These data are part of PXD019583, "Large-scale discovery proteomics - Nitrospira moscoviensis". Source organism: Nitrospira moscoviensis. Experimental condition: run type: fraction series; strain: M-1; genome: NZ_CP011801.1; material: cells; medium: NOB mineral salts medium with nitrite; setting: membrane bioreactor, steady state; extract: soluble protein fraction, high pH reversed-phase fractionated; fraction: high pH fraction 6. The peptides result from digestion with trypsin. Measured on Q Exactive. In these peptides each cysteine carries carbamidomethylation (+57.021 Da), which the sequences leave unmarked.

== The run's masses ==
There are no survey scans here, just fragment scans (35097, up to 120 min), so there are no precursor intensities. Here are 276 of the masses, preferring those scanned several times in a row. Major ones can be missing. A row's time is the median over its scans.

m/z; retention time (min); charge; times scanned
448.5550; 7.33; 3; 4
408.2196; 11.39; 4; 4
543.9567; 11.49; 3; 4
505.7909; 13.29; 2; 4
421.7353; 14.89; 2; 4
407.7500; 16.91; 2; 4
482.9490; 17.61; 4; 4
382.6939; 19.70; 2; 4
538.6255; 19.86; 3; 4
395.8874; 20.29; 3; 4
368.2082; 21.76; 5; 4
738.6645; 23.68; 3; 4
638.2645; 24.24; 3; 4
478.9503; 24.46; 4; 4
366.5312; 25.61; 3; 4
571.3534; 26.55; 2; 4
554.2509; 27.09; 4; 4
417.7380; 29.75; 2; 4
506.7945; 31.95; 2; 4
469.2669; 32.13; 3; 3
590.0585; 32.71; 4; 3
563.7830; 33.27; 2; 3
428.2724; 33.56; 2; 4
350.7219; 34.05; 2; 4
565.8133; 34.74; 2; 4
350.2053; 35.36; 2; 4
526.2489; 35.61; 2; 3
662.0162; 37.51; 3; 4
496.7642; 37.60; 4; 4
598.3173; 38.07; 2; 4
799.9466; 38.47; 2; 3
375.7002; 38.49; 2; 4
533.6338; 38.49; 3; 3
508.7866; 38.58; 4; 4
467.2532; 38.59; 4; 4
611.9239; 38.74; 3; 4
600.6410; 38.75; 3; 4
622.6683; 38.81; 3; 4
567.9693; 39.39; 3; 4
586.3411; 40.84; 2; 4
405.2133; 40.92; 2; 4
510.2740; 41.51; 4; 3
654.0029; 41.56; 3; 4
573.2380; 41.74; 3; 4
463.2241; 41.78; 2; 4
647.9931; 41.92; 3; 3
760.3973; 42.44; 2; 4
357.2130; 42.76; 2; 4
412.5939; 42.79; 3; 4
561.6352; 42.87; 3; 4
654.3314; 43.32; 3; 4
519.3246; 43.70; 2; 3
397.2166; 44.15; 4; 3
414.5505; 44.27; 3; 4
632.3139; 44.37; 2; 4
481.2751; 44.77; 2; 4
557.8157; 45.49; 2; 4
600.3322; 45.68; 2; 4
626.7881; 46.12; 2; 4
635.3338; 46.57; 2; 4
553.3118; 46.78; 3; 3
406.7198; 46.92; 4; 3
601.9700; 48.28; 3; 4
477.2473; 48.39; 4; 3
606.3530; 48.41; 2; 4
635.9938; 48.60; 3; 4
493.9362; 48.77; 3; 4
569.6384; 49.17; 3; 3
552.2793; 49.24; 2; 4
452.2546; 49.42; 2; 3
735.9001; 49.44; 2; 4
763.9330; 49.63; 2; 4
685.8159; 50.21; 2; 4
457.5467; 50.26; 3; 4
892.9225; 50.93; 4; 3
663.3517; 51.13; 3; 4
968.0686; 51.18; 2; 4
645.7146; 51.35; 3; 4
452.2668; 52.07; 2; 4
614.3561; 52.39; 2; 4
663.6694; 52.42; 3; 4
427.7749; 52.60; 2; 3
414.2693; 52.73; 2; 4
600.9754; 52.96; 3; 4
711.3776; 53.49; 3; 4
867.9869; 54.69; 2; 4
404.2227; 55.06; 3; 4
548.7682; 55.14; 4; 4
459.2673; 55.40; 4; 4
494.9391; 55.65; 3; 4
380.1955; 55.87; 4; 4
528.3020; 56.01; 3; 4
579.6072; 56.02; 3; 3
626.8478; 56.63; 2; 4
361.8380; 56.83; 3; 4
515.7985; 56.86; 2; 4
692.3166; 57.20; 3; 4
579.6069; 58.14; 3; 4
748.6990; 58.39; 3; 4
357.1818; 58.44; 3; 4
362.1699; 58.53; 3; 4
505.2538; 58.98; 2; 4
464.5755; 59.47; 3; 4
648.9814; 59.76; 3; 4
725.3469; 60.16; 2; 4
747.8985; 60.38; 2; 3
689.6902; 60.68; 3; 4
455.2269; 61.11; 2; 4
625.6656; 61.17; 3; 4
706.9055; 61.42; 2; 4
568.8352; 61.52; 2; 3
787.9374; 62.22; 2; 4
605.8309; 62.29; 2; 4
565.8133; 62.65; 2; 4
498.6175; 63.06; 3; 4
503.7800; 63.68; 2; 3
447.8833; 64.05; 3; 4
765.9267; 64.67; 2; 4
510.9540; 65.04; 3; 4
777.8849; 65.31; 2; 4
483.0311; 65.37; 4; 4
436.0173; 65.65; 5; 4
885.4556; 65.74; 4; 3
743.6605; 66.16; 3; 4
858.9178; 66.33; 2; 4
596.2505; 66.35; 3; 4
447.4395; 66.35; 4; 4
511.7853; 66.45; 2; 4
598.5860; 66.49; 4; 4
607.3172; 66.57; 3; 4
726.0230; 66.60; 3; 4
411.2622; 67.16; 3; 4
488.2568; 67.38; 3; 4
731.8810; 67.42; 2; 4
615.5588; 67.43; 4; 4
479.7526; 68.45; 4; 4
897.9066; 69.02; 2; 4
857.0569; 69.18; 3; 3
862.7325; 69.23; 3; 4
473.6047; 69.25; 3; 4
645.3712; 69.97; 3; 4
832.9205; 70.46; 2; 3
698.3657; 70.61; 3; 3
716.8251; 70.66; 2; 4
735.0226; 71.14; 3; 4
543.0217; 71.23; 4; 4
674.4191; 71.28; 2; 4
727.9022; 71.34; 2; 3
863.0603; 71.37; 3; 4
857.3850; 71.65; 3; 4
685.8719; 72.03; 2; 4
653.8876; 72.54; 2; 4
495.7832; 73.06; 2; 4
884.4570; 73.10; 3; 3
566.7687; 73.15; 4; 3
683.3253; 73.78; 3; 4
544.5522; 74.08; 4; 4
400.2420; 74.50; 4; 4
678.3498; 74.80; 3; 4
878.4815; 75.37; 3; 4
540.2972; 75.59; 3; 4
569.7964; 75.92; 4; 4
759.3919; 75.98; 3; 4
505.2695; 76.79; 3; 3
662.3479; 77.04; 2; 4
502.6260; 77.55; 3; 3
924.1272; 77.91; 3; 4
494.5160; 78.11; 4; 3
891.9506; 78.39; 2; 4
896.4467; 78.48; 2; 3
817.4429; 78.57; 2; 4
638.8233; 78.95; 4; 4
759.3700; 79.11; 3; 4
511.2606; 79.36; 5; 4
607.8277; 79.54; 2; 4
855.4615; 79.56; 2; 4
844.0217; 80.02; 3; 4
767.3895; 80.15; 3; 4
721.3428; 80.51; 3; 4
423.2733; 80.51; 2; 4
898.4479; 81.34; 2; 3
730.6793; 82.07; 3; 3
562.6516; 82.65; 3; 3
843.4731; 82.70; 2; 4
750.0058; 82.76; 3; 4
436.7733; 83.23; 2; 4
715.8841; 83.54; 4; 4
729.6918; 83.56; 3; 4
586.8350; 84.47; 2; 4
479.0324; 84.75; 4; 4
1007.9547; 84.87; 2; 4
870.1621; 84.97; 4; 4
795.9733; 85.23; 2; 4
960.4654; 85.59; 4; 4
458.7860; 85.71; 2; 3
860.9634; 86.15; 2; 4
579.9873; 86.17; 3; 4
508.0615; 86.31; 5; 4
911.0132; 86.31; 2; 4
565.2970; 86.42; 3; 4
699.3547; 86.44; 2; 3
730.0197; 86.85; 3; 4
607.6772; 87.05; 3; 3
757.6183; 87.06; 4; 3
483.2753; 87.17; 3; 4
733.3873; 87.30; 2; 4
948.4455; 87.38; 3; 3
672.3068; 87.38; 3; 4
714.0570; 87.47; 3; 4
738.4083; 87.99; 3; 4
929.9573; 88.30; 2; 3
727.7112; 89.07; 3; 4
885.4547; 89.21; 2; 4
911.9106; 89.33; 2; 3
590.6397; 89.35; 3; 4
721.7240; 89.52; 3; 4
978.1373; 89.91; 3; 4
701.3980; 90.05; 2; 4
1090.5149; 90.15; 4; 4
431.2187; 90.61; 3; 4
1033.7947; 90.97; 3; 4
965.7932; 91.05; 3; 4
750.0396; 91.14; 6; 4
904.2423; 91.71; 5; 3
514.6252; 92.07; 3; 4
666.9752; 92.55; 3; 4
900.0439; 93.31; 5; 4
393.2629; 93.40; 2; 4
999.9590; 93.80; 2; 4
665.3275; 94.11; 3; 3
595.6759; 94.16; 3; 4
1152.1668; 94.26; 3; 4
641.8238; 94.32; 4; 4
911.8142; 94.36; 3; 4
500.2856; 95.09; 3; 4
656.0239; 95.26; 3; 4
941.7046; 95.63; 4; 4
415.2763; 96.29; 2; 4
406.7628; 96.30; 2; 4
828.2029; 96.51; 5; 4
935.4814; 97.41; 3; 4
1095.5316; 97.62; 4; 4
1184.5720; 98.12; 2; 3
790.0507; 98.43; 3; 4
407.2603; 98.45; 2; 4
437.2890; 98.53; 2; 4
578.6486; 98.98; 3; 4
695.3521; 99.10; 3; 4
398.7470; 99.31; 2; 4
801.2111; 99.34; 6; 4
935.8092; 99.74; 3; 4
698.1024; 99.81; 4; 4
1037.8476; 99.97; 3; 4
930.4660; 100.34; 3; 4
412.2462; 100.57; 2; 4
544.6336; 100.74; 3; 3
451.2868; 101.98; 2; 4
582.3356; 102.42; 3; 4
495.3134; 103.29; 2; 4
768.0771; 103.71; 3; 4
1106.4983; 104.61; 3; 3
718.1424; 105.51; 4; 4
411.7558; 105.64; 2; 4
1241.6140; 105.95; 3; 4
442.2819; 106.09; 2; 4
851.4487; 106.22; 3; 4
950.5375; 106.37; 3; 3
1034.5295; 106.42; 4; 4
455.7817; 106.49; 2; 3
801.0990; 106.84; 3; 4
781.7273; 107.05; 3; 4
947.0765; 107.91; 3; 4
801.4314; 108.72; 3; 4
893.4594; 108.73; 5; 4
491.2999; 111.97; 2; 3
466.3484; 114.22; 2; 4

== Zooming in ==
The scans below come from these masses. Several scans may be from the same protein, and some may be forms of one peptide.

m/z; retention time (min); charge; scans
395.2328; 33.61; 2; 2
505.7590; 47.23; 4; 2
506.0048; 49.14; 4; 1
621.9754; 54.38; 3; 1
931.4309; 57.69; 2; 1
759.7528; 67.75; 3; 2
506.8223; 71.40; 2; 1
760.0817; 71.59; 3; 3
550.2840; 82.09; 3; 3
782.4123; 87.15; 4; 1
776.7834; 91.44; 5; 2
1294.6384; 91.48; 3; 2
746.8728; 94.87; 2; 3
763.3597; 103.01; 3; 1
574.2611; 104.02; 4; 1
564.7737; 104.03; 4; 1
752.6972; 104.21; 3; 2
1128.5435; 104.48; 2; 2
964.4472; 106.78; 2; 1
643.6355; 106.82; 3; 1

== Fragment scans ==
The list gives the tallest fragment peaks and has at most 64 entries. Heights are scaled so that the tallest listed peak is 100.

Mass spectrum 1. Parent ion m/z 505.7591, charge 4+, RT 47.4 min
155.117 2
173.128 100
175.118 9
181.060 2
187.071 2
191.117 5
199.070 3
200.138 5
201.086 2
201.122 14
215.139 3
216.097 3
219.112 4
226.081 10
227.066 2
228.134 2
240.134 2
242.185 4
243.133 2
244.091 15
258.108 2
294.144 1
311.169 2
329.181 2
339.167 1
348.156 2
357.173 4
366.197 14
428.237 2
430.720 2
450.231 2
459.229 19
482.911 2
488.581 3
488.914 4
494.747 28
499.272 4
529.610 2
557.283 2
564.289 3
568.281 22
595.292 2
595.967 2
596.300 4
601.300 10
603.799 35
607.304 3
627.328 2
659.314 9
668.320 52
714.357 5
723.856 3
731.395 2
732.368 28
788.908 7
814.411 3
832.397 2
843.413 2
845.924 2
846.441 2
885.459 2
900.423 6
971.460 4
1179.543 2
Candidate: SLENLKEAFAGESQANRR, probability 99%
From: Rubrerythrin (rbr, A0A0K2GF07)
Peak identities: 175.118 (y1); 366.197 (y6++); 430.720 (y7++); 459.229 (y8++); 494.747 (y9++); 568.281 (y10++); 603.799 (y11++); 668.320 (y12++); 732.368 (y13++); 488.581 (y13+++); 788.908 (y14++); 845.924 (y15++); 564.289 (y15+++); 607.304 (y16+++); 201.122 (b2); 885.459 (b8); 428.237 (y3-NH3); 499.272 (y4-NH3); 627.328 (y5-NH3); 714.357 (y6-NH3); 900.423 (y8-NH3); 971.460 (y9-NH3); 659.314 (y12-H2O++); 723.856 (y13-NH3++); 173.128 (a2); 187.071 (internal GE); 191.117 (internal AF-CO); 200.138 (internal NL-CO); 201.086 (internal EA); 215.139 (internal LE-CO); 216.097 (internal SQ); 219.112 (internal AF); 226.081 (internal EN-H2O); 228.134 (internal NL); 242.185 (internal LK); 243.133 (internal LE); 244.091 (internal EN); 258.108 (internal AGE); 311.169 (internal KEA-H2O); 329.181 (internal KEA); 339.167 (internal LEN-H2O); 348.156 (internal EAF); 357.173 (internal LEN); 488.914 (y13+++ isotope)

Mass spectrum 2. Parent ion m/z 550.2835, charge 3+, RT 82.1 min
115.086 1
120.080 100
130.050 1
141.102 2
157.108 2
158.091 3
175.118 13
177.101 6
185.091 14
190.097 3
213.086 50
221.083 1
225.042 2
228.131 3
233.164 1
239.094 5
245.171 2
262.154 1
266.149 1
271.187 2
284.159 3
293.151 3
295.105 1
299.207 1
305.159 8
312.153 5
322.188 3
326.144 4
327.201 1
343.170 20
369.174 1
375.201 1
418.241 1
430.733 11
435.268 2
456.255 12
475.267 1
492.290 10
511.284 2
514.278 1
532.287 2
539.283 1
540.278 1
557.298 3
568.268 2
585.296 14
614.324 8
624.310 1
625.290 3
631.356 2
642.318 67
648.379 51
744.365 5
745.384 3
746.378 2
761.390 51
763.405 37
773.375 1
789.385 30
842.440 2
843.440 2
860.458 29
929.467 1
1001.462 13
Candidate: RADIEGFPDVGGLFR, probability 99%
From: Rubrerythrin (rbr, A0A0K2GF07)
Peak identities: 175.118 (y1); 322.188 (y2); 435.268 (y3); 492.290 (y4); 648.379 (y6); 763.405 (y7); 860.458 (y8); 430.733 (y8++); 343.170 (b3); 456.255 (b4); 585.296 (b5); 293.151 (b5++); 642.318 (b6); 789.385 (b7); 1001.462 (b9); 157.108 (y1-H2O); 158.091 (y1-NH3); 305.159 (y2-NH3); 418.241 (y3-NH3); 475.267 (y4-NH3); 532.287 (y5-NH3); 631.356 (y6-NH3); 746.378 (y7-NH3); 842.440 (y8-H2O); 326.144 (b3-NH3); 568.268 (b5-NH3); 624.310 (b6-H2O); 625.290 (b6-NH3); 557.298 (a5); 614.324 (a6); 761.390 (a7); 185.091 (internal PD-CO); 213.086 (internal PD); 312.153 (internal PDV); 327.201 (internal VGGL); 369.174 (internal PDVG); 375.201 (internal GGLF); 539.283 (internal PDVGGL); 120.080 (imm(F))

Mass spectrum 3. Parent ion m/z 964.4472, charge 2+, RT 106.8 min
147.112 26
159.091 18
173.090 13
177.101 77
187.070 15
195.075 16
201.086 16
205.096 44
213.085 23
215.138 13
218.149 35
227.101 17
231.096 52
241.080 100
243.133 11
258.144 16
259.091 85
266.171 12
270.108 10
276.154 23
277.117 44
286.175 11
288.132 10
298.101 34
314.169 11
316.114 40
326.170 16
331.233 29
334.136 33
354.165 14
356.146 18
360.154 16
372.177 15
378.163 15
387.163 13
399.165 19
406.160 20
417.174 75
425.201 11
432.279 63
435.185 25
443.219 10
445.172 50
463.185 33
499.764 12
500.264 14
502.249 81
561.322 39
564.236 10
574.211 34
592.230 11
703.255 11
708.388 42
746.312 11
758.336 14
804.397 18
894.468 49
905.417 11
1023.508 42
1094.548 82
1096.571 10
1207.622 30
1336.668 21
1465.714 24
Candidate: EEGFEELAEWFETLAK, probability 99%
From: Rubrerythrin (rbr, A0A0K2GF07)
Peak identities: 147.112 (y1); 218.149 (y2); 331.233 (y3); 432.279 (y4); 561.322 (y5); 708.388 (y6); 894.468 (y7); 1023.508 (y8); 1094.548 (y9); 1207.622 (y10); 1336.668 (y11); 1465.714 (y12); 259.091 (b2); 316.114 (b3); 463.185 (b4); 241.080 (b2-H2O); 298.101 (b3-H2O); 445.172 (b4-H2O); 574.211 (b5-H2O); 703.255 (b6-H2O); 231.096 (a2); 435.185 (a4); 173.090 (internal AE-CO); 177.101 (internal GF-CO); 187.070 (internal EG); 201.086 (internal AE); 205.096 (internal GF); 215.138 (internal TL); 243.133 (internal EL); 277.117 (internal FE); 286.175 (internal TLA); 314.169 (internal ELA); 334.136 (internal EGF); 354.165 (internal EEL-H2O); 360.154 (internal FET-H2O); 372.177 (internal EEL); 378.163 (internal FET); 387.163 (internal AEW); 406.160 (internal FEE); 159.091 (imm(W))

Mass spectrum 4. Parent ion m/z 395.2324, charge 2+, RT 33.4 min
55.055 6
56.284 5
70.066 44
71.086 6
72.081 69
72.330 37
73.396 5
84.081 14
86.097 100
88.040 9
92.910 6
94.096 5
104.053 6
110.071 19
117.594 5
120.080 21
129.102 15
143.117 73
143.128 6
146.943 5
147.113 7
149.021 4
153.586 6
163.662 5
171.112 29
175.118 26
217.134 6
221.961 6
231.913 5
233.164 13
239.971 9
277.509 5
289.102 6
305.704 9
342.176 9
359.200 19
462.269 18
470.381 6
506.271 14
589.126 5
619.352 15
Candidate: AVLFPSR, probability 90%
From: Leucyl/phenylalanyl-tRNA--protein transferase (aat, A0A0K2GJD6)
Peak identities: 175.118 (y1); 359.200 (y3); 506.271 (y4); 619.352 (y5); 171.112 (b2); 342.176 (y3-NH3); 143.117 (a2); 70.066 (imm(P)); 72.081 (imm(V)); 86.097 (imm(L/I)); 120.080 (imm(F))

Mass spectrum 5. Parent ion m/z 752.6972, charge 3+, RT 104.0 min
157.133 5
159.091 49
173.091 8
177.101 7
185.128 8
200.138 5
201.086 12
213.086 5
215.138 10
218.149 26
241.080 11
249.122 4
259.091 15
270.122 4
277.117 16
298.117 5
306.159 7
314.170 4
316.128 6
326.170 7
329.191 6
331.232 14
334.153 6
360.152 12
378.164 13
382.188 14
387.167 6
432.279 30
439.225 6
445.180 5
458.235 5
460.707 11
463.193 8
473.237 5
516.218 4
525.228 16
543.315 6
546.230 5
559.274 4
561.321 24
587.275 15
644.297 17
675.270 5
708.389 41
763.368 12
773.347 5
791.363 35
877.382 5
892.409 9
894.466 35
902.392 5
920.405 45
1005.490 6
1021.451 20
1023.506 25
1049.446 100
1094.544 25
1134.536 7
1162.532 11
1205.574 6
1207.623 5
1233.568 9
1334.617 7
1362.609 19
Against scan 3, the neutral mass is about 328.19 Da heavier. The peaks in common include scan 3's y3, y4, y5, y6, y7, y8, y9 and y10. Shifted by that mass: scan 3's b2 to 587.275 (b5 here), b3 to 644.297 (b6 here), b4 to 791.363 (b7 here).
Candidate: TAREEGFEELAEWFETLAK, probability 99%
From: Rubrerythrin (rbr, A0A0K2GF07)
Peak identities: 218.149 (y2); 331.232 (y3); 432.279 (y4); 561.321 (y5); 708.389 (y6); 894.466 (y7); 1023.506 (y8); 1094.544 (y9); 1207.623 (y10); 173.091 (b2); 329.191 (b3); 458.235 (b4); 587.275 (b5); 644.297 (b6); 791.363 (b7); 920.405 (b8); 460.707 (b8++); 1049.446 (b9); 525.228 (b9++); 1162.532 (b10); 1233.568 (b11); 1362.609 (b12); 200.138 (y2-H2O); 543.315 (y5-H2O); 439.225 (y7-NH3++); 1005.490 (y8-H2O); 773.347 (b7-H2O); 902.392 (b8-H2O); 516.218 (b9-H2O++); 763.368 (a7); 892.409 (a8); 1021.451 (a9); 1134.536 (a10); 1205.574 (a11); 1334.617 (a12); 157.133 (internal LA-CO); 185.128 (internal LA); 201.086 (internal AE); 215.138 (internal TL); 241.080 (internal EE-H2O); 249.122 (internal FE-CO); 259.091 (internal EE); 277.117 (internal FE); 298.117 (internal EW-H2O); 306.159 (internal WF-CO); 314.170 (internal ELA); 316.128 (internal EW); 334.153 (internal WF); 360.152 (internal FET-H2O); 378.164 (internal FET); 387.167 (internal AEW); 463.193 (internal EWF); 159.091 (imm(W))

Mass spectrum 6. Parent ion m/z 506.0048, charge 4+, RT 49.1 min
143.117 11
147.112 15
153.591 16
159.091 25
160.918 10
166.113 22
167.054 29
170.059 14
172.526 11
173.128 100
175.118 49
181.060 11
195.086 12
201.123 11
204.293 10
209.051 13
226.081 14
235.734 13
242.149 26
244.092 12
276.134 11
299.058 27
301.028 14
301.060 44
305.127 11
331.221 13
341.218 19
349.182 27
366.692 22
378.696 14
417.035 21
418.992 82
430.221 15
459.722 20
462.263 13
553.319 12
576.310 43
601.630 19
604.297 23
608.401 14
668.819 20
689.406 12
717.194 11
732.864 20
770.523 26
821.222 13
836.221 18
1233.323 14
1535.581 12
Compared with scan 1, this peptide measures about 0.98 Da heavier. Shared peaks include that scan's b2 and y1. Moved by the same mass, divided by the ion's charge: that scan's y6++ to 366.692, y8++ to 459.722, y11++ to 604.297, y12++ to 668.819, y13++ to 732.864.
Candidate: SLENLKEAFAGESQAN[Deamidated]RR, probability 90%
From: Rubrerythrin (rbr, A0A0K2GF07)
Peak identities: 175.118 (y1); 331.221 (y2); 166.113 (y2++); 366.692 (y6++); 459.722 (y8++); 604.297 (y11++); 668.819 (y12++); 732.864 (y13++); 201.123 (b2); 173.128 (a2); 276.134 (internal FAG)

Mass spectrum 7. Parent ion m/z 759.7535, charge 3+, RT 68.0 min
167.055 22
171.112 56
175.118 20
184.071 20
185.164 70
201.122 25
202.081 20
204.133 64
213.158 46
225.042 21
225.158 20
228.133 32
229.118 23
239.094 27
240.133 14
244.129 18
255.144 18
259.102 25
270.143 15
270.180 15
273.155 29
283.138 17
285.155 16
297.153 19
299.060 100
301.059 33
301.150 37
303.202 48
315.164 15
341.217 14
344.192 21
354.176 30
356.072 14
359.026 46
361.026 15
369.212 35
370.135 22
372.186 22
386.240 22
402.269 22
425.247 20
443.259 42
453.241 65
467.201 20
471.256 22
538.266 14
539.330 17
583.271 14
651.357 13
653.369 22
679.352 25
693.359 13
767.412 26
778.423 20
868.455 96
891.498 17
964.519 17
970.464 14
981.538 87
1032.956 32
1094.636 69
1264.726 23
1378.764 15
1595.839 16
Candidate: GLGSGVIVESNGLIITNNHVVGK, probability 99%
From: Putative periplasmic serine endoprotease DegP-like (NITMOv2_3472, A0A0K2GG75)
Peak identities: 204.133 (y2); 303.202 (y3); 402.269 (y4); 539.330 (y5); 653.369 (y6); 767.412 (y7); 868.455 (y8); 981.538 (y9); 1094.636 (y10); 1264.726 (y12); 1378.764 (y13); 171.112 (b2); 228.133 (b3); 315.164 (b4); 372.186 (b5); 471.256 (b6); 964.519 (y9-NH3); 297.153 (b4-H2O); 354.176 (b5-H2O); 453.241 (b6-H2O); 344.192 (a5); 443.259 (a6); 184.071 (internal SN-H2O); 185.164 (internal VI-CO); 201.122 (internal VE-CO); 202.081 (internal SN); 213.158 (internal VI); 229.118 (internal VE); 244.129 (internal SGV); 259.102 (internal SNG); 270.180 (internal GVI); 285.155 (internal NGL); 301.150 (internal GSGV); 467.201 (internal TNNH)

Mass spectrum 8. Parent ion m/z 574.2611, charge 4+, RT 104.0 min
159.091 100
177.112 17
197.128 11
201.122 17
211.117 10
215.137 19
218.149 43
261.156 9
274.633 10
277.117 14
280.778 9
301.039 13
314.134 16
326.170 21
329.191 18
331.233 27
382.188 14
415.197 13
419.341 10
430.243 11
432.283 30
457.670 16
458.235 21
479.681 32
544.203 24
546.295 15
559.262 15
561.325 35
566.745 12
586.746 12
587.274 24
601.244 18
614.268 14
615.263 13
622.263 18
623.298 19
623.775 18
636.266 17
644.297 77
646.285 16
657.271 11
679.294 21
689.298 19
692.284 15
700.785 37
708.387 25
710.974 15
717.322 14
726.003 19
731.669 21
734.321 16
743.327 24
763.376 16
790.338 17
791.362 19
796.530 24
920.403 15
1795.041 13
Relative to scan 5, the neutral mass is about 37.95 Da heavier. Recurring here: scan 5's b5, b6, b7, y2, y3, y4, y5 and y6. Moved by the same mass, divided by the ion's charge: scan 5's b8++ to 479.681, b9++ to 544.203.
Candidate: TAREEGFEELAEWFETLAK, carrying a calcium ion in place of two protons (+37.947 Da) at an undetermined site, probability 90%
From: Rubrerythrin (rbr, A0A0K2GF07)
Peak identities: 218.149 (y2); 331.233 (y3); 432.283 (y4); 561.325 (y5); 708.387 (y6); 731.669 (y18+++); 329.191 (b3); 458.235 (b4); 587.274 (b5); 644.297 (b6); 791.362 (b7); 479.681 (b8++); 544.203 (b9++); 636.266 (b11++); 700.785 (b12++); 201.122 (y2-NH3); 743.327 (y12-H2O++); 314.134 (b6-NH3++); 763.376 (a7); 197.128 (internal TL-H2O); 215.137 (internal TL); 277.117 (internal FE); 159.091 (imm(W))

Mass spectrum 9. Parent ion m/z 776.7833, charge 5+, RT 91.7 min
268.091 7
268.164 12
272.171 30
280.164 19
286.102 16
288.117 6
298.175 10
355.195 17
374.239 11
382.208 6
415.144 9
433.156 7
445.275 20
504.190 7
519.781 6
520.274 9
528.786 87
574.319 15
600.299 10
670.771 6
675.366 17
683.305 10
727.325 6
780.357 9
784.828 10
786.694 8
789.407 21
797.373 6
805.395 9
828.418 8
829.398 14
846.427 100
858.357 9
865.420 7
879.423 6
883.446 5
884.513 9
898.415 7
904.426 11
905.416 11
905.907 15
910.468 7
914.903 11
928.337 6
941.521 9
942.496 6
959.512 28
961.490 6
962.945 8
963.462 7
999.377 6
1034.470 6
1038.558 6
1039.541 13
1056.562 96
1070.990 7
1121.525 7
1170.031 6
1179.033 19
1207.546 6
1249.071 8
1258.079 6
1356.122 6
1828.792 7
Candidate: DTSEAETGHAFGHLDFLKEVGDPVTGIPIGNTEANLK, probability 99%
From: Rubrerythrin (rbr, A0A0K2GF07)
Peak identities: 374.239 (y3); 445.275 (y4); 574.319 (y5); 675.366 (y6); 789.407 (y7); 846.427 (y8); 959.512 (y9); 1056.562 (y10); 528.786 (y10++); 433.156 (b4); 504.190 (b5); 670.771 (b13++); 727.325 (b14++); 784.828 (b15++); 858.357 (b16++); 1828.792 (b17); 914.903 (b17++); 1121.525 (b21++); 1179.033 (b22++); 1356.122 (b26++); 904.426 (b26+++); 828.418 (y8-H2O); 829.398 (y8-NH3); 942.496 (y9-NH3); 1038.558 (y10-H2O); 1039.541 (y10-NH3); 519.781 (y10-H2O++); 520.274 (y10-NH3++); 286.102 (b3-H2O); 415.144 (b4-H2O); 905.907 (b17-H2O++); 1034.470 (b19-H2O++); 1170.031 (b22-H2O++); 268.164 (internal GIP); 280.164 (internal PVT-H2O); 288.117 (internal SEA); 298.175 (internal PVT); 355.195 (internal PVTG); 382.208 (internal PIGN)

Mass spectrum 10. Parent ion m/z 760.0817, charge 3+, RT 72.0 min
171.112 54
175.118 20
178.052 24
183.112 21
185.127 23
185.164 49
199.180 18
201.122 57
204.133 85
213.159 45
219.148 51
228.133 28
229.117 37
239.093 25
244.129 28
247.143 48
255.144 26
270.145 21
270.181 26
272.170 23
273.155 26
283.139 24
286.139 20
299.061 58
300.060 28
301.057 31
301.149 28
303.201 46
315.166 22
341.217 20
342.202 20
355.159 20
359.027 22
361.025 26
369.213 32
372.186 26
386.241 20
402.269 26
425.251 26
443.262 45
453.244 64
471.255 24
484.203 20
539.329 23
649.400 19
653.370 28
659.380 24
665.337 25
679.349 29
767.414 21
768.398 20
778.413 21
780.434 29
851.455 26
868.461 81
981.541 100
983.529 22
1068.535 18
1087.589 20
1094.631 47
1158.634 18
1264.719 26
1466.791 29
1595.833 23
Against scan 7, the neutral mass is about 0.98 Da heavier. Shared peaks include that scan's y3, y4, y5, y6, y7, y8, y9 and y10.
Candidate: GLGSGVIVESN[Deamidated]GLIITNNHVVGK, probability 95%
From: Putative periplasmic serine endoprotease DegP-like (NITMOv2_3472, A0A0K2GG75)
Peak identities: 204.133 (y2); 303.201 (y3); 402.269 (y4); 539.329 (y5); 653.370 (y6); 767.414 (y7); 868.461 (y8); 981.541 (y9); 1094.631 (y10); 1466.791 (y14); 1595.833 (y15); 171.112 (b2); 228.133 (b3); 315.166 (b4); 372.186 (b5); 471.255 (b6); 453.244 (b6-H2O); 443.262 (a6); 244.129 (internal SGV); 270.181 (internal GVI); 286.139 (internal N[Deamidated]GL); 301.149 (internal GSGV); 342.202 (internal IVE)

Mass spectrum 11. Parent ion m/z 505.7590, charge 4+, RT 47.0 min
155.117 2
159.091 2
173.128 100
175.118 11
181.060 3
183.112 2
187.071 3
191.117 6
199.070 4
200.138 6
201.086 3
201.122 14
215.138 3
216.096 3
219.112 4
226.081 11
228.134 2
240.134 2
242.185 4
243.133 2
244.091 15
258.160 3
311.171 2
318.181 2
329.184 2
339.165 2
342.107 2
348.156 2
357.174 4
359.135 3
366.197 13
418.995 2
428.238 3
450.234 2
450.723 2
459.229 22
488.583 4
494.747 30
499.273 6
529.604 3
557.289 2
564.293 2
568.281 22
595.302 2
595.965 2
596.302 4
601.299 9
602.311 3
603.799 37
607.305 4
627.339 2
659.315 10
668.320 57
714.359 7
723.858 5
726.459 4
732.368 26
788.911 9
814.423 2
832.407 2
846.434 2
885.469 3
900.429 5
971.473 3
Same precursor as scan 1 and at about the same time. Recurring here: scan 1's y10++, y11++, y12++, y13++, y13+++, y14++, y15+++ and y16+++.
Candidate: SLENLKEAFAGESQANRR, probability 99%
From: Rubrerythrin (rbr, A0A0K2GF07)
Peak identities: 175.118 (y1); 366.197 (y6++); 459.229 (y8++); 494.747 (y9++); 568.281 (y10++); 603.799 (y11++); 668.320 (y12++); 732.368 (y13++); 488.583 (y13+++); 788.911 (y14++); 564.293 (y15+++); 607.305 (y16+++); 201.122 (b2); 557.289 (b5); 814.423 (b7); 885.469 (b8); 428.238 (y3-NH3); 499.273 (y4-NH3); 714.359 (y6-NH3); 900.429 (y8-NH3); 659.315 (y12-H2O++); 723.858 (y13-NH3++); 183.112 (b2-H2O); 173.128 (a2); 187.071 (internal GE); 191.117 (internal AF-CO); 200.138 (internal NL-CO); 201.086 (internal EA); 215.138 (internal LE-CO); 216.096 (internal SQ); 219.112 (internal AF); 226.081 (internal EN-H2O); 228.134 (internal NL); 242.185 (internal LK); 243.133 (internal LE); 244.091 (internal EN); 339.165 (internal LEN-H2O); 348.156 (internal EAF); 357.174 (internal LEN)

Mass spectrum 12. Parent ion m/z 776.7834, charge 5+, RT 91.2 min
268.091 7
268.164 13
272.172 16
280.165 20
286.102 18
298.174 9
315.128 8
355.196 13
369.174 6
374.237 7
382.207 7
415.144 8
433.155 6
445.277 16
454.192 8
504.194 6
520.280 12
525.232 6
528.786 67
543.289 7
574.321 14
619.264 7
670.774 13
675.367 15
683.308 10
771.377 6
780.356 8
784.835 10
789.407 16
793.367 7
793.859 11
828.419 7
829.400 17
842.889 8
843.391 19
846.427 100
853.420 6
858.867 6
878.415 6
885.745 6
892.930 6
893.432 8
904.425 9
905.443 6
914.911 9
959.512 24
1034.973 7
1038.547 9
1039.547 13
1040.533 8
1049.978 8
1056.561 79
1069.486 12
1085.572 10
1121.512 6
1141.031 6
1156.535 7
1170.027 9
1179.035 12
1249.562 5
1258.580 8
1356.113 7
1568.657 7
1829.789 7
The same precursor as scan 9 and at about the same time. Shared peaks include that scan's y4, y5, y6, y7, y8, y9, y10 and y10++.
Candidate: DTSEAETGHAFGHLDFLKEVGDPVTGIPIGNTEANLK, probability 90%
From: Rubrerythrin (rbr, A0A0K2GF07)
Peak identities: 374.237 (y3); 445.277 (y4); 574.321 (y5); 675.367 (y6); 789.407 (y7); 846.427 (y8); 959.512 (y9); 1056.561 (y10); 528.786 (y10++); 433.155 (b4); 504.194 (b5); 670.774 (b13++); 1568.657 (b15); 784.835 (b15++); 914.911 (b17++); 1121.512 (b21++); 1179.035 (b22++); 1356.113 (b26++); 904.425 (b26+++); 828.419 (y8-H2O); 829.400 (y8-NH3); 1038.547 (y10-H2O); 1039.547 (y10-NH3); 520.280 (y10-NH3++); 286.102 (b3-H2O); 415.144 (b4-H2O); 1034.973 (b19-NH3++); 1170.027 (b22-H2O++); 268.164 (internal GIP); 280.165 (internal PVT-H2O); 298.174 (internal PVT); 315.128 (internal EAN); 355.196 (internal PVTG); 369.174 (internal VGDP); 382.207 (internal PIGN)

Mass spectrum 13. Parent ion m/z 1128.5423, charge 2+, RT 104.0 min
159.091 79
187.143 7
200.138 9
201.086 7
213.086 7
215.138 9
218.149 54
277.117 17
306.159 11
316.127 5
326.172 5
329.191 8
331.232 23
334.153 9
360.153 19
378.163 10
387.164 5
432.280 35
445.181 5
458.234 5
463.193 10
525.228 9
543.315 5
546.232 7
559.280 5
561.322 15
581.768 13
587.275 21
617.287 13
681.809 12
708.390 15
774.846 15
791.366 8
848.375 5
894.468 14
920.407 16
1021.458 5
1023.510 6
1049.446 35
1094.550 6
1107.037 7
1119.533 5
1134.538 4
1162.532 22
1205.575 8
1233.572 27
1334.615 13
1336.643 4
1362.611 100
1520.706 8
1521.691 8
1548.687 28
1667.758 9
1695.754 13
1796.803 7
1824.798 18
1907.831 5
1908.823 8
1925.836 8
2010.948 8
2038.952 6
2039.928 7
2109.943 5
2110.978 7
Same neutral mass as scan 5, in a different charge state and at about the same time. Shared peaks include that scan's y2, y3, y4, y5, y6, y7, y8 and y9.
Candidate: TAREEGFEELAEWFETLAK, probability 99%
From: Rubrerythrin (rbr, A0A0K2GF07)
Peak identities: 218.149 (y2); 331.232 (y3); 432.280 (y4); 561.322 (y5); 708.390 (y6); 894.468 (y7); 1023.510 (y8); 1094.550 (y9); 329.191 (b3); 458.234 (b4); 587.275 (b5); 791.366 (b7); 920.407 (b8); 1049.446 (b9); 525.228 (b9++); 1162.532 (b10); 581.768 (b10++); 1233.572 (b11); 617.287 (b11++); 1362.611 (b12); 681.809 (b12++); 1548.687 (b13); 774.846 (b13++); 1695.754 (b14); 848.375 (b14++); 1824.798 (b15); 1925.836 (b16); 200.138 (y2-H2O); 543.315 (y5-H2O); 1907.831 (b16-H2O); 1908.823 (b16-NH3); 559.280 (a5); 1021.458 (a9); 1134.538 (a10); 1205.575 (a11); 1334.615 (a12); 1667.758 (a14); 1796.803 (a15); 1119.533 (prec-H2O++); 187.143 (internal TL-CO); 201.086 (internal AE); 215.138 (internal TL); 277.117 (internal FE); 306.159 (internal WF-CO); 316.127 (internal EW); 334.153 (internal WF); 360.153 (internal FET-H2O); 378.163 (internal FET); 387.164 (internal AEW); 445.181 (internal EWF-H2O); 463.193 (internal EWF); 159.091 (imm(W))

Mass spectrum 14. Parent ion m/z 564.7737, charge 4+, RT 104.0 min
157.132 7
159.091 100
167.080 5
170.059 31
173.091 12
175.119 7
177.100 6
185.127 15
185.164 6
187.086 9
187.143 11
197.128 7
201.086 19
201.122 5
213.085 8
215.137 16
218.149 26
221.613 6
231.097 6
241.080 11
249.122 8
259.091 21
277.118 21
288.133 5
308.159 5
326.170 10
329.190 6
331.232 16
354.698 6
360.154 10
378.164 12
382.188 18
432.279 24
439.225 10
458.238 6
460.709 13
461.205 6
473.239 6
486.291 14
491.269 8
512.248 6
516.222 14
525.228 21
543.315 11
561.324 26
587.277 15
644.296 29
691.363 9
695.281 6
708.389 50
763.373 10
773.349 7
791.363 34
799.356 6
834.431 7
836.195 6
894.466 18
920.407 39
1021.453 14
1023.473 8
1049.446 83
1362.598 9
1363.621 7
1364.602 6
Same neutral mass as scan 5, in a different charge state and at about the same time. Shared peaks include scan 5's b9++, b12, y2, y3, y4, y5, y6 and y7.
Candidate: TAREEGFEELAEWFETLAK, probability 99%
From: Rubrerythrin (rbr, A0A0K2GF07)
Peak identities: 218.149 (y2); 331.232 (y3); 432.279 (y4); 561.324 (y5); 708.389 (y6); 354.698 (y6++); 894.466 (y7); 173.091 (b2); 329.190 (b3); 458.238 (b4); 587.277 (b5); 644.296 (b6); 791.363 (b7); 920.407 (b8); 460.709 (b8++); 1049.446 (b9); 525.228 (b9++); 1362.598 (b12); 201.122 (y2-NH3); 543.315 (y5-H2O); 691.363 (y6-NH3); 439.225 (y7-NH3++); 773.349 (b7-H2O); 516.222 (b9-H2O++); 763.373 (a7); 1021.453 (a9); 157.132 (internal LA-CO); 185.127 (internal LA); 187.143 (internal TL-CO); 197.128 (internal TL-H2O); 201.086 (internal AE); 213.085 (internal ET-H2O); 215.137 (internal TL); 231.097 (internal ET); 241.080 (internal EE-H2O); 249.122 (internal FE-CO); 259.091 (internal EE); 277.118 (internal FE); 360.154 (internal FET-H2O); 378.164 (internal FET); 159.091 (imm(W))

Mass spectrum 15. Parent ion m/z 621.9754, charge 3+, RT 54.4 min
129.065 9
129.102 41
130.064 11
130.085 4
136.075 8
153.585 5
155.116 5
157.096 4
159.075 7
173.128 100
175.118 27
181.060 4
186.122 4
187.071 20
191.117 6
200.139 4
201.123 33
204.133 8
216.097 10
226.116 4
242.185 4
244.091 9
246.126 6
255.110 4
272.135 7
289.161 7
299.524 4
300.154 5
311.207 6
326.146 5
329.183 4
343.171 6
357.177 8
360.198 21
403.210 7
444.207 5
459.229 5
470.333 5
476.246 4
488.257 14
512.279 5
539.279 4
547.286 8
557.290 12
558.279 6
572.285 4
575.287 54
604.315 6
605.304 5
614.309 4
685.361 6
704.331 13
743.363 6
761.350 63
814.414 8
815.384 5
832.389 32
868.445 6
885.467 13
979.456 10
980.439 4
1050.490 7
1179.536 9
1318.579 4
Compared with scan 11, the neutral mass is about 156.10 Da lighter. Shared peaks include scan 11's b2, b5, b8 and y1.
Candidate: SLENLKEAFAGESQANR, probability 99%
From: Rubrerythrin (rbr, A0A0K2GF07)
Peak identities: 175.118 (y1); 289.161 (y2); 360.198 (y3); 488.257 (y4); 575.287 (y5); 704.331 (y6); 761.350 (y7); 832.389 (y8); 979.456 (y9); 1050.490 (y10); 1179.536 (y11); 201.123 (b2); 444.207 (b4); 557.290 (b5); 885.467 (b8); 272.135 (y2-NH3); 343.171 (y3-NH3); 539.279 (b5-H2O); 868.445 (b8-NH3); 572.285 (b11-NH3++); 173.128 (a2); 129.065 (internal AG); 159.075 (internal GE-CO); 187.071 (internal GE); 216.097 (internal SQ); 242.185 (internal LK); 244.091 (internal EN); 329.183 (internal KEA); 357.177 (internal LEN); 476.246 (internal KEAF)

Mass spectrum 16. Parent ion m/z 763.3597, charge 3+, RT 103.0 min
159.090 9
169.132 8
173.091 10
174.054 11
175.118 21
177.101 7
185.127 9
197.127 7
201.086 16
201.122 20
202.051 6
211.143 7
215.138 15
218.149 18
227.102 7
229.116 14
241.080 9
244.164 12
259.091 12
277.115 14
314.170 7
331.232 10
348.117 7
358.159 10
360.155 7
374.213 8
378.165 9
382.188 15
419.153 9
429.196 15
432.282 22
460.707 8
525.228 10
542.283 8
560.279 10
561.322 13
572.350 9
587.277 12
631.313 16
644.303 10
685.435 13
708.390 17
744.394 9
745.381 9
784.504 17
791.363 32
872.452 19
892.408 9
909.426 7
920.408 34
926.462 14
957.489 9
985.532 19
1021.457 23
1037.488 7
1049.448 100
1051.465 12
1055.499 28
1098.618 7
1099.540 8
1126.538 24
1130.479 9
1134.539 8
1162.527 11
Compared with scan 13, the neutral mass is about 31.99 Da heavier. Shared peaks include that scan's b9, b9++, b10, y2, y3, y4, y5 and y6. Shifted by that mass: scan 13's y7 to 926.462, y8 to 1055.499, y9 to 1126.538.
Candidate: TAREEGFEELAEW[Dioxidation]FETLAK, probability 90%
From: Rubrerythrin (rbr, A0A0K2GF07)
Peak identities: 218.149 (y2); 331.232 (y3); 432.282 (y4); 561.322 (y5); 708.390 (y6); 926.462 (y7); 1055.499 (y8); 1126.538 (y9); 173.091 (b2); 587.277 (b5); 644.303 (b6); 791.363 (b7); 920.408 (b8); 460.707 (b8++); 1049.448 (b9); 525.228 (b9++); 1162.527 (b10); 201.122 (y2-NH3); 909.426 (y7-NH3); 1037.488 (y8-H2O); 892.408 (a8); 1021.457 (a9); 1134.539 (a10); 185.127 (internal LA); 197.127 (internal TL-H2O); 201.086 (internal AE); 215.138 (internal TL); 241.080 (internal EE-H2O); 259.091 (internal EE); 277.115 (internal FE); 314.170 (internal ELA); 348.117 (internal EW[Dioxidation]); 360.155 (internal FET-H2O); 378.165 (internal FET); 419.153 (internal AEW[Dioxidation]); 159.090 (imm(W))

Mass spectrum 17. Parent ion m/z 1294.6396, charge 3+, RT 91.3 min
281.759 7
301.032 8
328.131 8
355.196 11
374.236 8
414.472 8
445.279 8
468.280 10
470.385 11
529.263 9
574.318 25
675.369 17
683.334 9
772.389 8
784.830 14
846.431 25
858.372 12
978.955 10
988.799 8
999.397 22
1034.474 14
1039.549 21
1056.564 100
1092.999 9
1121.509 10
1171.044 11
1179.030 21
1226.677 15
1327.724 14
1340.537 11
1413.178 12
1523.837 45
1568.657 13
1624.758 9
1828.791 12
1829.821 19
Candidate: DTSEAETGHAFGHLDFLKEVGDPVTGIPIGNTEANLK as its M+2 isotope, probability 90%
From: Rubrerythrin (rbr, A0A0K2GF07)
Peak identities: 374.236 (y3); 445.279 (y4); 574.318 (y5); 675.369 (y6); 846.431 (y8); 1056.564 (y10); 1226.677 (y12); 1327.724 (y13); 1523.837 (y15); 999.397 (b10); 1340.537 (b13); 1568.657 (b15); 784.830 (b15++); 858.372 (b16++); 1828.791 (b17); 978.955 (b18++); 1092.999 (b20++); 1121.509 (b21++); 1179.030 (b22++); 772.389 (y7-NH3); 1039.549 (y10-NH3); 1034.474 (b19-H2O++); 355.196 (internal PVTG); 468.280 (internal PVTGI)

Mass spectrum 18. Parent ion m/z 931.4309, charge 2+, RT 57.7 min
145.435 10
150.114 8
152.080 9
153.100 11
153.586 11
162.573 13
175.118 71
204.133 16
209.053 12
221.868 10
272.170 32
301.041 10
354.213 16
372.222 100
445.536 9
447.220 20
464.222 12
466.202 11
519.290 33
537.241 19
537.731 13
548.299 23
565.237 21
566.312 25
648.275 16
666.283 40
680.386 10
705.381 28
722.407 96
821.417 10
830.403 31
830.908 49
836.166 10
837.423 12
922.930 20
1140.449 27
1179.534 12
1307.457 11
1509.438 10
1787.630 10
Candidate: SDGPHATPFDDPFFRR, probability 90%
From: Putative periplasmic serine endoprotease DegP-like (NITMOv2_3472, A0A0K2GG75)
Peak identities: 175.118 (y1); 722.407 (y5); 830.403 (y14++); 565.237 (b6); 666.283 (b7); 1140.449 (b11); 705.381 (y5-NH3); 648.275 (b7-H2O); 537.241 (a6); 548.299 (internal PFFR); 830.908 (y14++ isotope)

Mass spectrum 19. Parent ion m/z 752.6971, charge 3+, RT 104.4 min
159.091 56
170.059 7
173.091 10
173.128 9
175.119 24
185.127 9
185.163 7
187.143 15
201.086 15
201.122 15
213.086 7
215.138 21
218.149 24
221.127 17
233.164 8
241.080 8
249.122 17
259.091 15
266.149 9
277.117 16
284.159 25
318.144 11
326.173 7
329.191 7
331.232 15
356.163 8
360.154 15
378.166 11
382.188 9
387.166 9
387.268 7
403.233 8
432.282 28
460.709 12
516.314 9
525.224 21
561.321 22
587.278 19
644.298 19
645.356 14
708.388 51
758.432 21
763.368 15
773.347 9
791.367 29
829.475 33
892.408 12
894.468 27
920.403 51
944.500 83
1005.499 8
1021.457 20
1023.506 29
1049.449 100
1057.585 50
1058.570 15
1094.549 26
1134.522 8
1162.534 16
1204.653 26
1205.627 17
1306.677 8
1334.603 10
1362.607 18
The same precursor as scan 5 and at about the same time. Shared peaks include scan 5's y2, y3, y4, y5, y6, y7, y8 and y9.
Candidate: TAREEGFEELAEWFETLAK, probability 99%
From: Rubrerythrin (rbr, A0A0K2GF07)
Peak identities: 218.149 (y2); 331.232 (y3); 432.282 (y4); 561.321 (y5); 708.388 (y6); 894.468 (y7); 1023.506 (y8); 1094.549 (y9); 173.091 (b2); 329.191 (b3); 587.278 (b5); 644.298 (b6); 791.367 (b7); 920.403 (b8); 460.709 (b8++); 1049.449 (b9); 525.224 (b9++); 1162.534 (b10); 1362.607 (b12); 201.122 (y2-NH3); 1005.499 (y8-H2O); 773.347 (b7-H2O); 763.368 (a7); 892.408 (a8); 1021.457 (a9); 185.127 (internal LA); 187.143 (internal TL-CO); 201.086 (internal AE); 215.138 (internal TL); 241.080 (internal EE-H2O); 249.122 (internal FE-CO); 259.091 (internal EE); 277.117 (internal FE); 360.154 (internal FET-H2O); 378.166 (internal FET); 387.166 (internal AEW); 159.091 (imm(W))

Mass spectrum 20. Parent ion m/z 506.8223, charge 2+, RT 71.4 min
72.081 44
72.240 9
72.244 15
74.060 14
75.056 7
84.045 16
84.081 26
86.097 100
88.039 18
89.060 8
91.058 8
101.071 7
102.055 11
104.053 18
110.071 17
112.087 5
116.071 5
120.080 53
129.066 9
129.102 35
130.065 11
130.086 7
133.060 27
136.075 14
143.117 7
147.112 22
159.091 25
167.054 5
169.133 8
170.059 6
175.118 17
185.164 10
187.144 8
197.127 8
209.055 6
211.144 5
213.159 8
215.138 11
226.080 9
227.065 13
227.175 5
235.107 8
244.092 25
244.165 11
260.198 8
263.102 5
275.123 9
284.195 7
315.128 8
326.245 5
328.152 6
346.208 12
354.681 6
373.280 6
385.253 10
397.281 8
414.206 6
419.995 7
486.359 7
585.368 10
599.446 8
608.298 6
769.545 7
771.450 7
Candidate: DQAVLLLLK, probability 99%
From: Putative periplasmic serine endoprotease DegP-like (NITMOv2_3472, A0A0K2GG75)
Peak identities: 147.112 (y1); 260.198 (y2); 373.280 (y3); 486.359 (y4); 599.446 (y5); 769.545 (y7); 244.092 (b2); 315.128 (b3); 129.102 (y1-H2O); 130.086 (y1-NH3); 226.080 (b2-H2O); 227.065 (b2-NH3); 88.039 (a1); 284.195 (internal AVL); 326.245 (internal VLL); 397.281 (internal AVLL); 72.081 (imm(V)); 84.045 (imm(Q-NH3)); 84.081 (imm(K-NH3)); 86.097 (imm(L/I)); 101.071 (imm(Q))

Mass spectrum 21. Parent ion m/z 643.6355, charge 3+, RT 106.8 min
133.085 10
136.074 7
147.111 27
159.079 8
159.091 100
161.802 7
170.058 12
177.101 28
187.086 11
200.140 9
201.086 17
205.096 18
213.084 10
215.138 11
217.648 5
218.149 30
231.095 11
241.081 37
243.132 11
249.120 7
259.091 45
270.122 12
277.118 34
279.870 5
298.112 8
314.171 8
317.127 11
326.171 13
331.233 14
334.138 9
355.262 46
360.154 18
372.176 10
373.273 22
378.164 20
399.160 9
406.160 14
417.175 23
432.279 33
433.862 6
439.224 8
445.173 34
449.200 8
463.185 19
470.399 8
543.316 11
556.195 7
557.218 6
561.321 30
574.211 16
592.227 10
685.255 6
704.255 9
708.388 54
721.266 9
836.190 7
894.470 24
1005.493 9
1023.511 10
Candidate: EEGFEELAEWFETLAK as its M+1 isotope, probability 99%
From: Rubrerythrin (rbr, A0A0K2GF07)
Peak identities: 147.111 (y1); 218.149 (y2); 331.233 (y3); 432.279 (y4); 561.321 (y5); 708.388 (y6); 894.470 (y7); 1023.511 (y8); 259.091 (b2); 463.185 (b4); 592.227 (b5); 721.266 (b6); 200.140 (y2-H2O); 543.316 (y5-H2O); 439.224 (y7-NH3++); 1005.493 (y8-H2O); 241.081 (b2-H2O); 445.173 (b4-H2O); 574.211 (b5-H2O); 231.095 (a2); 177.101 (internal GF-CO); 201.086 (internal AE); 205.096 (internal GF); 215.138 (internal TL); 243.132 (internal EL); 277.118 (internal FE); 314.171 (internal ELA); 334.138 (internal EGF); 360.154 (internal FET-H2O); 372.176 (internal EEL); 378.164 (internal FET); 406.160 (internal FEE); 159.091 (imm(W))

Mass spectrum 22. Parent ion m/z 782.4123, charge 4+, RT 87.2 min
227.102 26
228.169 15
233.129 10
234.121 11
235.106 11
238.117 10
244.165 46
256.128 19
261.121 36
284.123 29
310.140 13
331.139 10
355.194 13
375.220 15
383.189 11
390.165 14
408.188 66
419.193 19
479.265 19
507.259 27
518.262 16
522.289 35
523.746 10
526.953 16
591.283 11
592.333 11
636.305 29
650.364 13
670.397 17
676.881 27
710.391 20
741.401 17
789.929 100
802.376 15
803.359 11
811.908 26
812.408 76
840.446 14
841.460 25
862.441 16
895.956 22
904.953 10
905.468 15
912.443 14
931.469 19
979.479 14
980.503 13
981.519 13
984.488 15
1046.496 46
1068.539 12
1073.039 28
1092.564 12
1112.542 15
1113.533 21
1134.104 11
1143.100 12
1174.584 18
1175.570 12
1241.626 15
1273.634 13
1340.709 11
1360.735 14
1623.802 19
Candidate: LSATALHFPPPDQATPEGLLAVGGDLRPER as its M+1 isotope, probability 60%
From: Leucyl/phenylalanyl-tRNA--protein transferase (aat, A0A0K2GJD6), if the peptide is right
Peak identities: 670.397 (y5); 676.881 (y13++); 741.401 (y14++); 789.929 (y15++); 526.953 (y15+++); 840.446 (y16++); 1143.100 (y22++); 841.460 (b8); 980.503 (y9-H2O); 981.519 (y9-NH3); 931.469 (y18-NH3++); 355.194 (b4-H2O); 244.165 (a3); 284.123 (internal PEG); 310.140 (internal PPD)

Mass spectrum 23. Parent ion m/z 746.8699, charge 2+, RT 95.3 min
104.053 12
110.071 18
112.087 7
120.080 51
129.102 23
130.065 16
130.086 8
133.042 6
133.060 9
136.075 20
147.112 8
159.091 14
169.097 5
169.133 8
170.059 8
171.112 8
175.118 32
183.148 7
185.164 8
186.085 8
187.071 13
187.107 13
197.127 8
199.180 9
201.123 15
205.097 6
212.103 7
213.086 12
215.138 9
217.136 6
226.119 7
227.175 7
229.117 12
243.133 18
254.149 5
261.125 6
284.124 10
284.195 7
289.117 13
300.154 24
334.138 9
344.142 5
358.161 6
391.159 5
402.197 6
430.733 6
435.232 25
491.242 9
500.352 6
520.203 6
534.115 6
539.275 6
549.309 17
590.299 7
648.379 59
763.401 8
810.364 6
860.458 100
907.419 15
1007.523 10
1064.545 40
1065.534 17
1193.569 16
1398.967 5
Compared with scan 2, this peptide measures about 156.10 Da lighter. Recurring here: that scan's y1, y6, y7, y8 and y8++. Shifted by that mass: scan 2's b3 to 187.071 (b2 here), b4 to 300.154 (b3 here).
Candidate: ADIEGFPDVGGLFR, probability 99%
From: Rubrerythrin (rbr, A0A0K2GF07)
Peak identities: 175.118 (y1); 549.309 (y5); 648.379 (y6); 763.401 (y7); 860.458 (y8); 430.733 (y8++); 1007.523 (y9); 1064.545 (y10); 187.071 (b2); 300.154 (b3); 171.112 (internal GL); 201.123 (internal DI-CO); 205.097 (internal GF); 213.086 (internal PD); 215.138 (internal IE-CO); 229.117 (internal DI); 243.133 (internal IE); 334.138 (internal EGF); 358.161 (internal DIE); 112.087 (imm(R-NH3)); 120.080 (imm(F))

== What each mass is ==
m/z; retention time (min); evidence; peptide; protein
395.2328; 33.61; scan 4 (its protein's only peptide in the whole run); AVLFPSR; aat (rests on one peptide)
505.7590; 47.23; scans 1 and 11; SLENLKEAFAGESQANRR; rbr
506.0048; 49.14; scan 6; SLENLKEAFAGESQAN[Deamidated]RR; rbr
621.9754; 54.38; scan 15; SLENLKEAFAGESQANR; rbr
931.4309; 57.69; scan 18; SDGPHATPFDDPFFRR; Putative periplasmic serine endoprotease DegP-like (A0A0K2GG75)
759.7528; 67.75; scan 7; GLGSGVIVESNGLIITNNHVVGK; Putative periplasmic serine endoprotease DegP-like (A0A0K2GG75)
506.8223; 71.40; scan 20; DQAVLLLLK; Putative periplasmic serine endoprotease DegP-like (A0A0K2GG75)
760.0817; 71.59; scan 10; GLGSGVIVESN[Deamidated]GLIITNNHVVGK; Putative periplasmic serine endoprotease DegP-like (A0A0K2GG75)
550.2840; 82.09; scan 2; RADIEGFPDVGGLFR; rbr
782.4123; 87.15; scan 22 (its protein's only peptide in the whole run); LSATALHFPPPDQATPEGLLAVGGDLRPER as its M+1 isotope (uncertain); aat, if the peptide is right (rests on one peptide)
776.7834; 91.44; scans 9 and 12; DTSEAETGHAFGHLDFLKEVGDPVTGIPIGNTEANLK; rbr
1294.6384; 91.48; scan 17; DTSEAETGHAFGHLDFLKEVGDPVTGIPIGNTEANLK as its M+2 isotope; rbr
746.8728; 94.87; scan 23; ADIEGFPDVGGLFR; rbr
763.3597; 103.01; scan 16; TAREEGFEELAEW[Dioxidation]FETLAK; rbr
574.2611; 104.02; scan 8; TAREEGFEELAEWFETLAK and a calcium ion in place of two protons (+37.947 Da), position not fixed by the fragments; rbr
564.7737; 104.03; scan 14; TAREEGFEELAEWFETLAK; rbr
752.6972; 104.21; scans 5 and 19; TAREEGFEELAEWFETLAK; rbr
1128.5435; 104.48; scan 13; TAREEGFEELAEWFETLAK; rbr
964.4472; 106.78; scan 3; EEGFEELAEWFETLAK; rbr
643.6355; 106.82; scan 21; EEGFEELAEWFETLAK as its M+1 isotope; rbr

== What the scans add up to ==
- Scans 1, 2, 3, 5, 6, 8, 9, 11, 12, 13, 14, 15, 16, 17, 19, 21 and 23: 7 peptides of Rubrerythrin (rbr, A0A0K2GF07). These scans cover residues 10-27, 34-85 and 105-123 of its 141 residues.
- Scans 7, 10, 18 and 20: 3 peptides of Putative periplasmic serine endoprotease DegP-like (NITMOv2_3472, A0A0K2GG75). These scans cover residues 96-111, 132-154 and 493-501 of its 513 residues.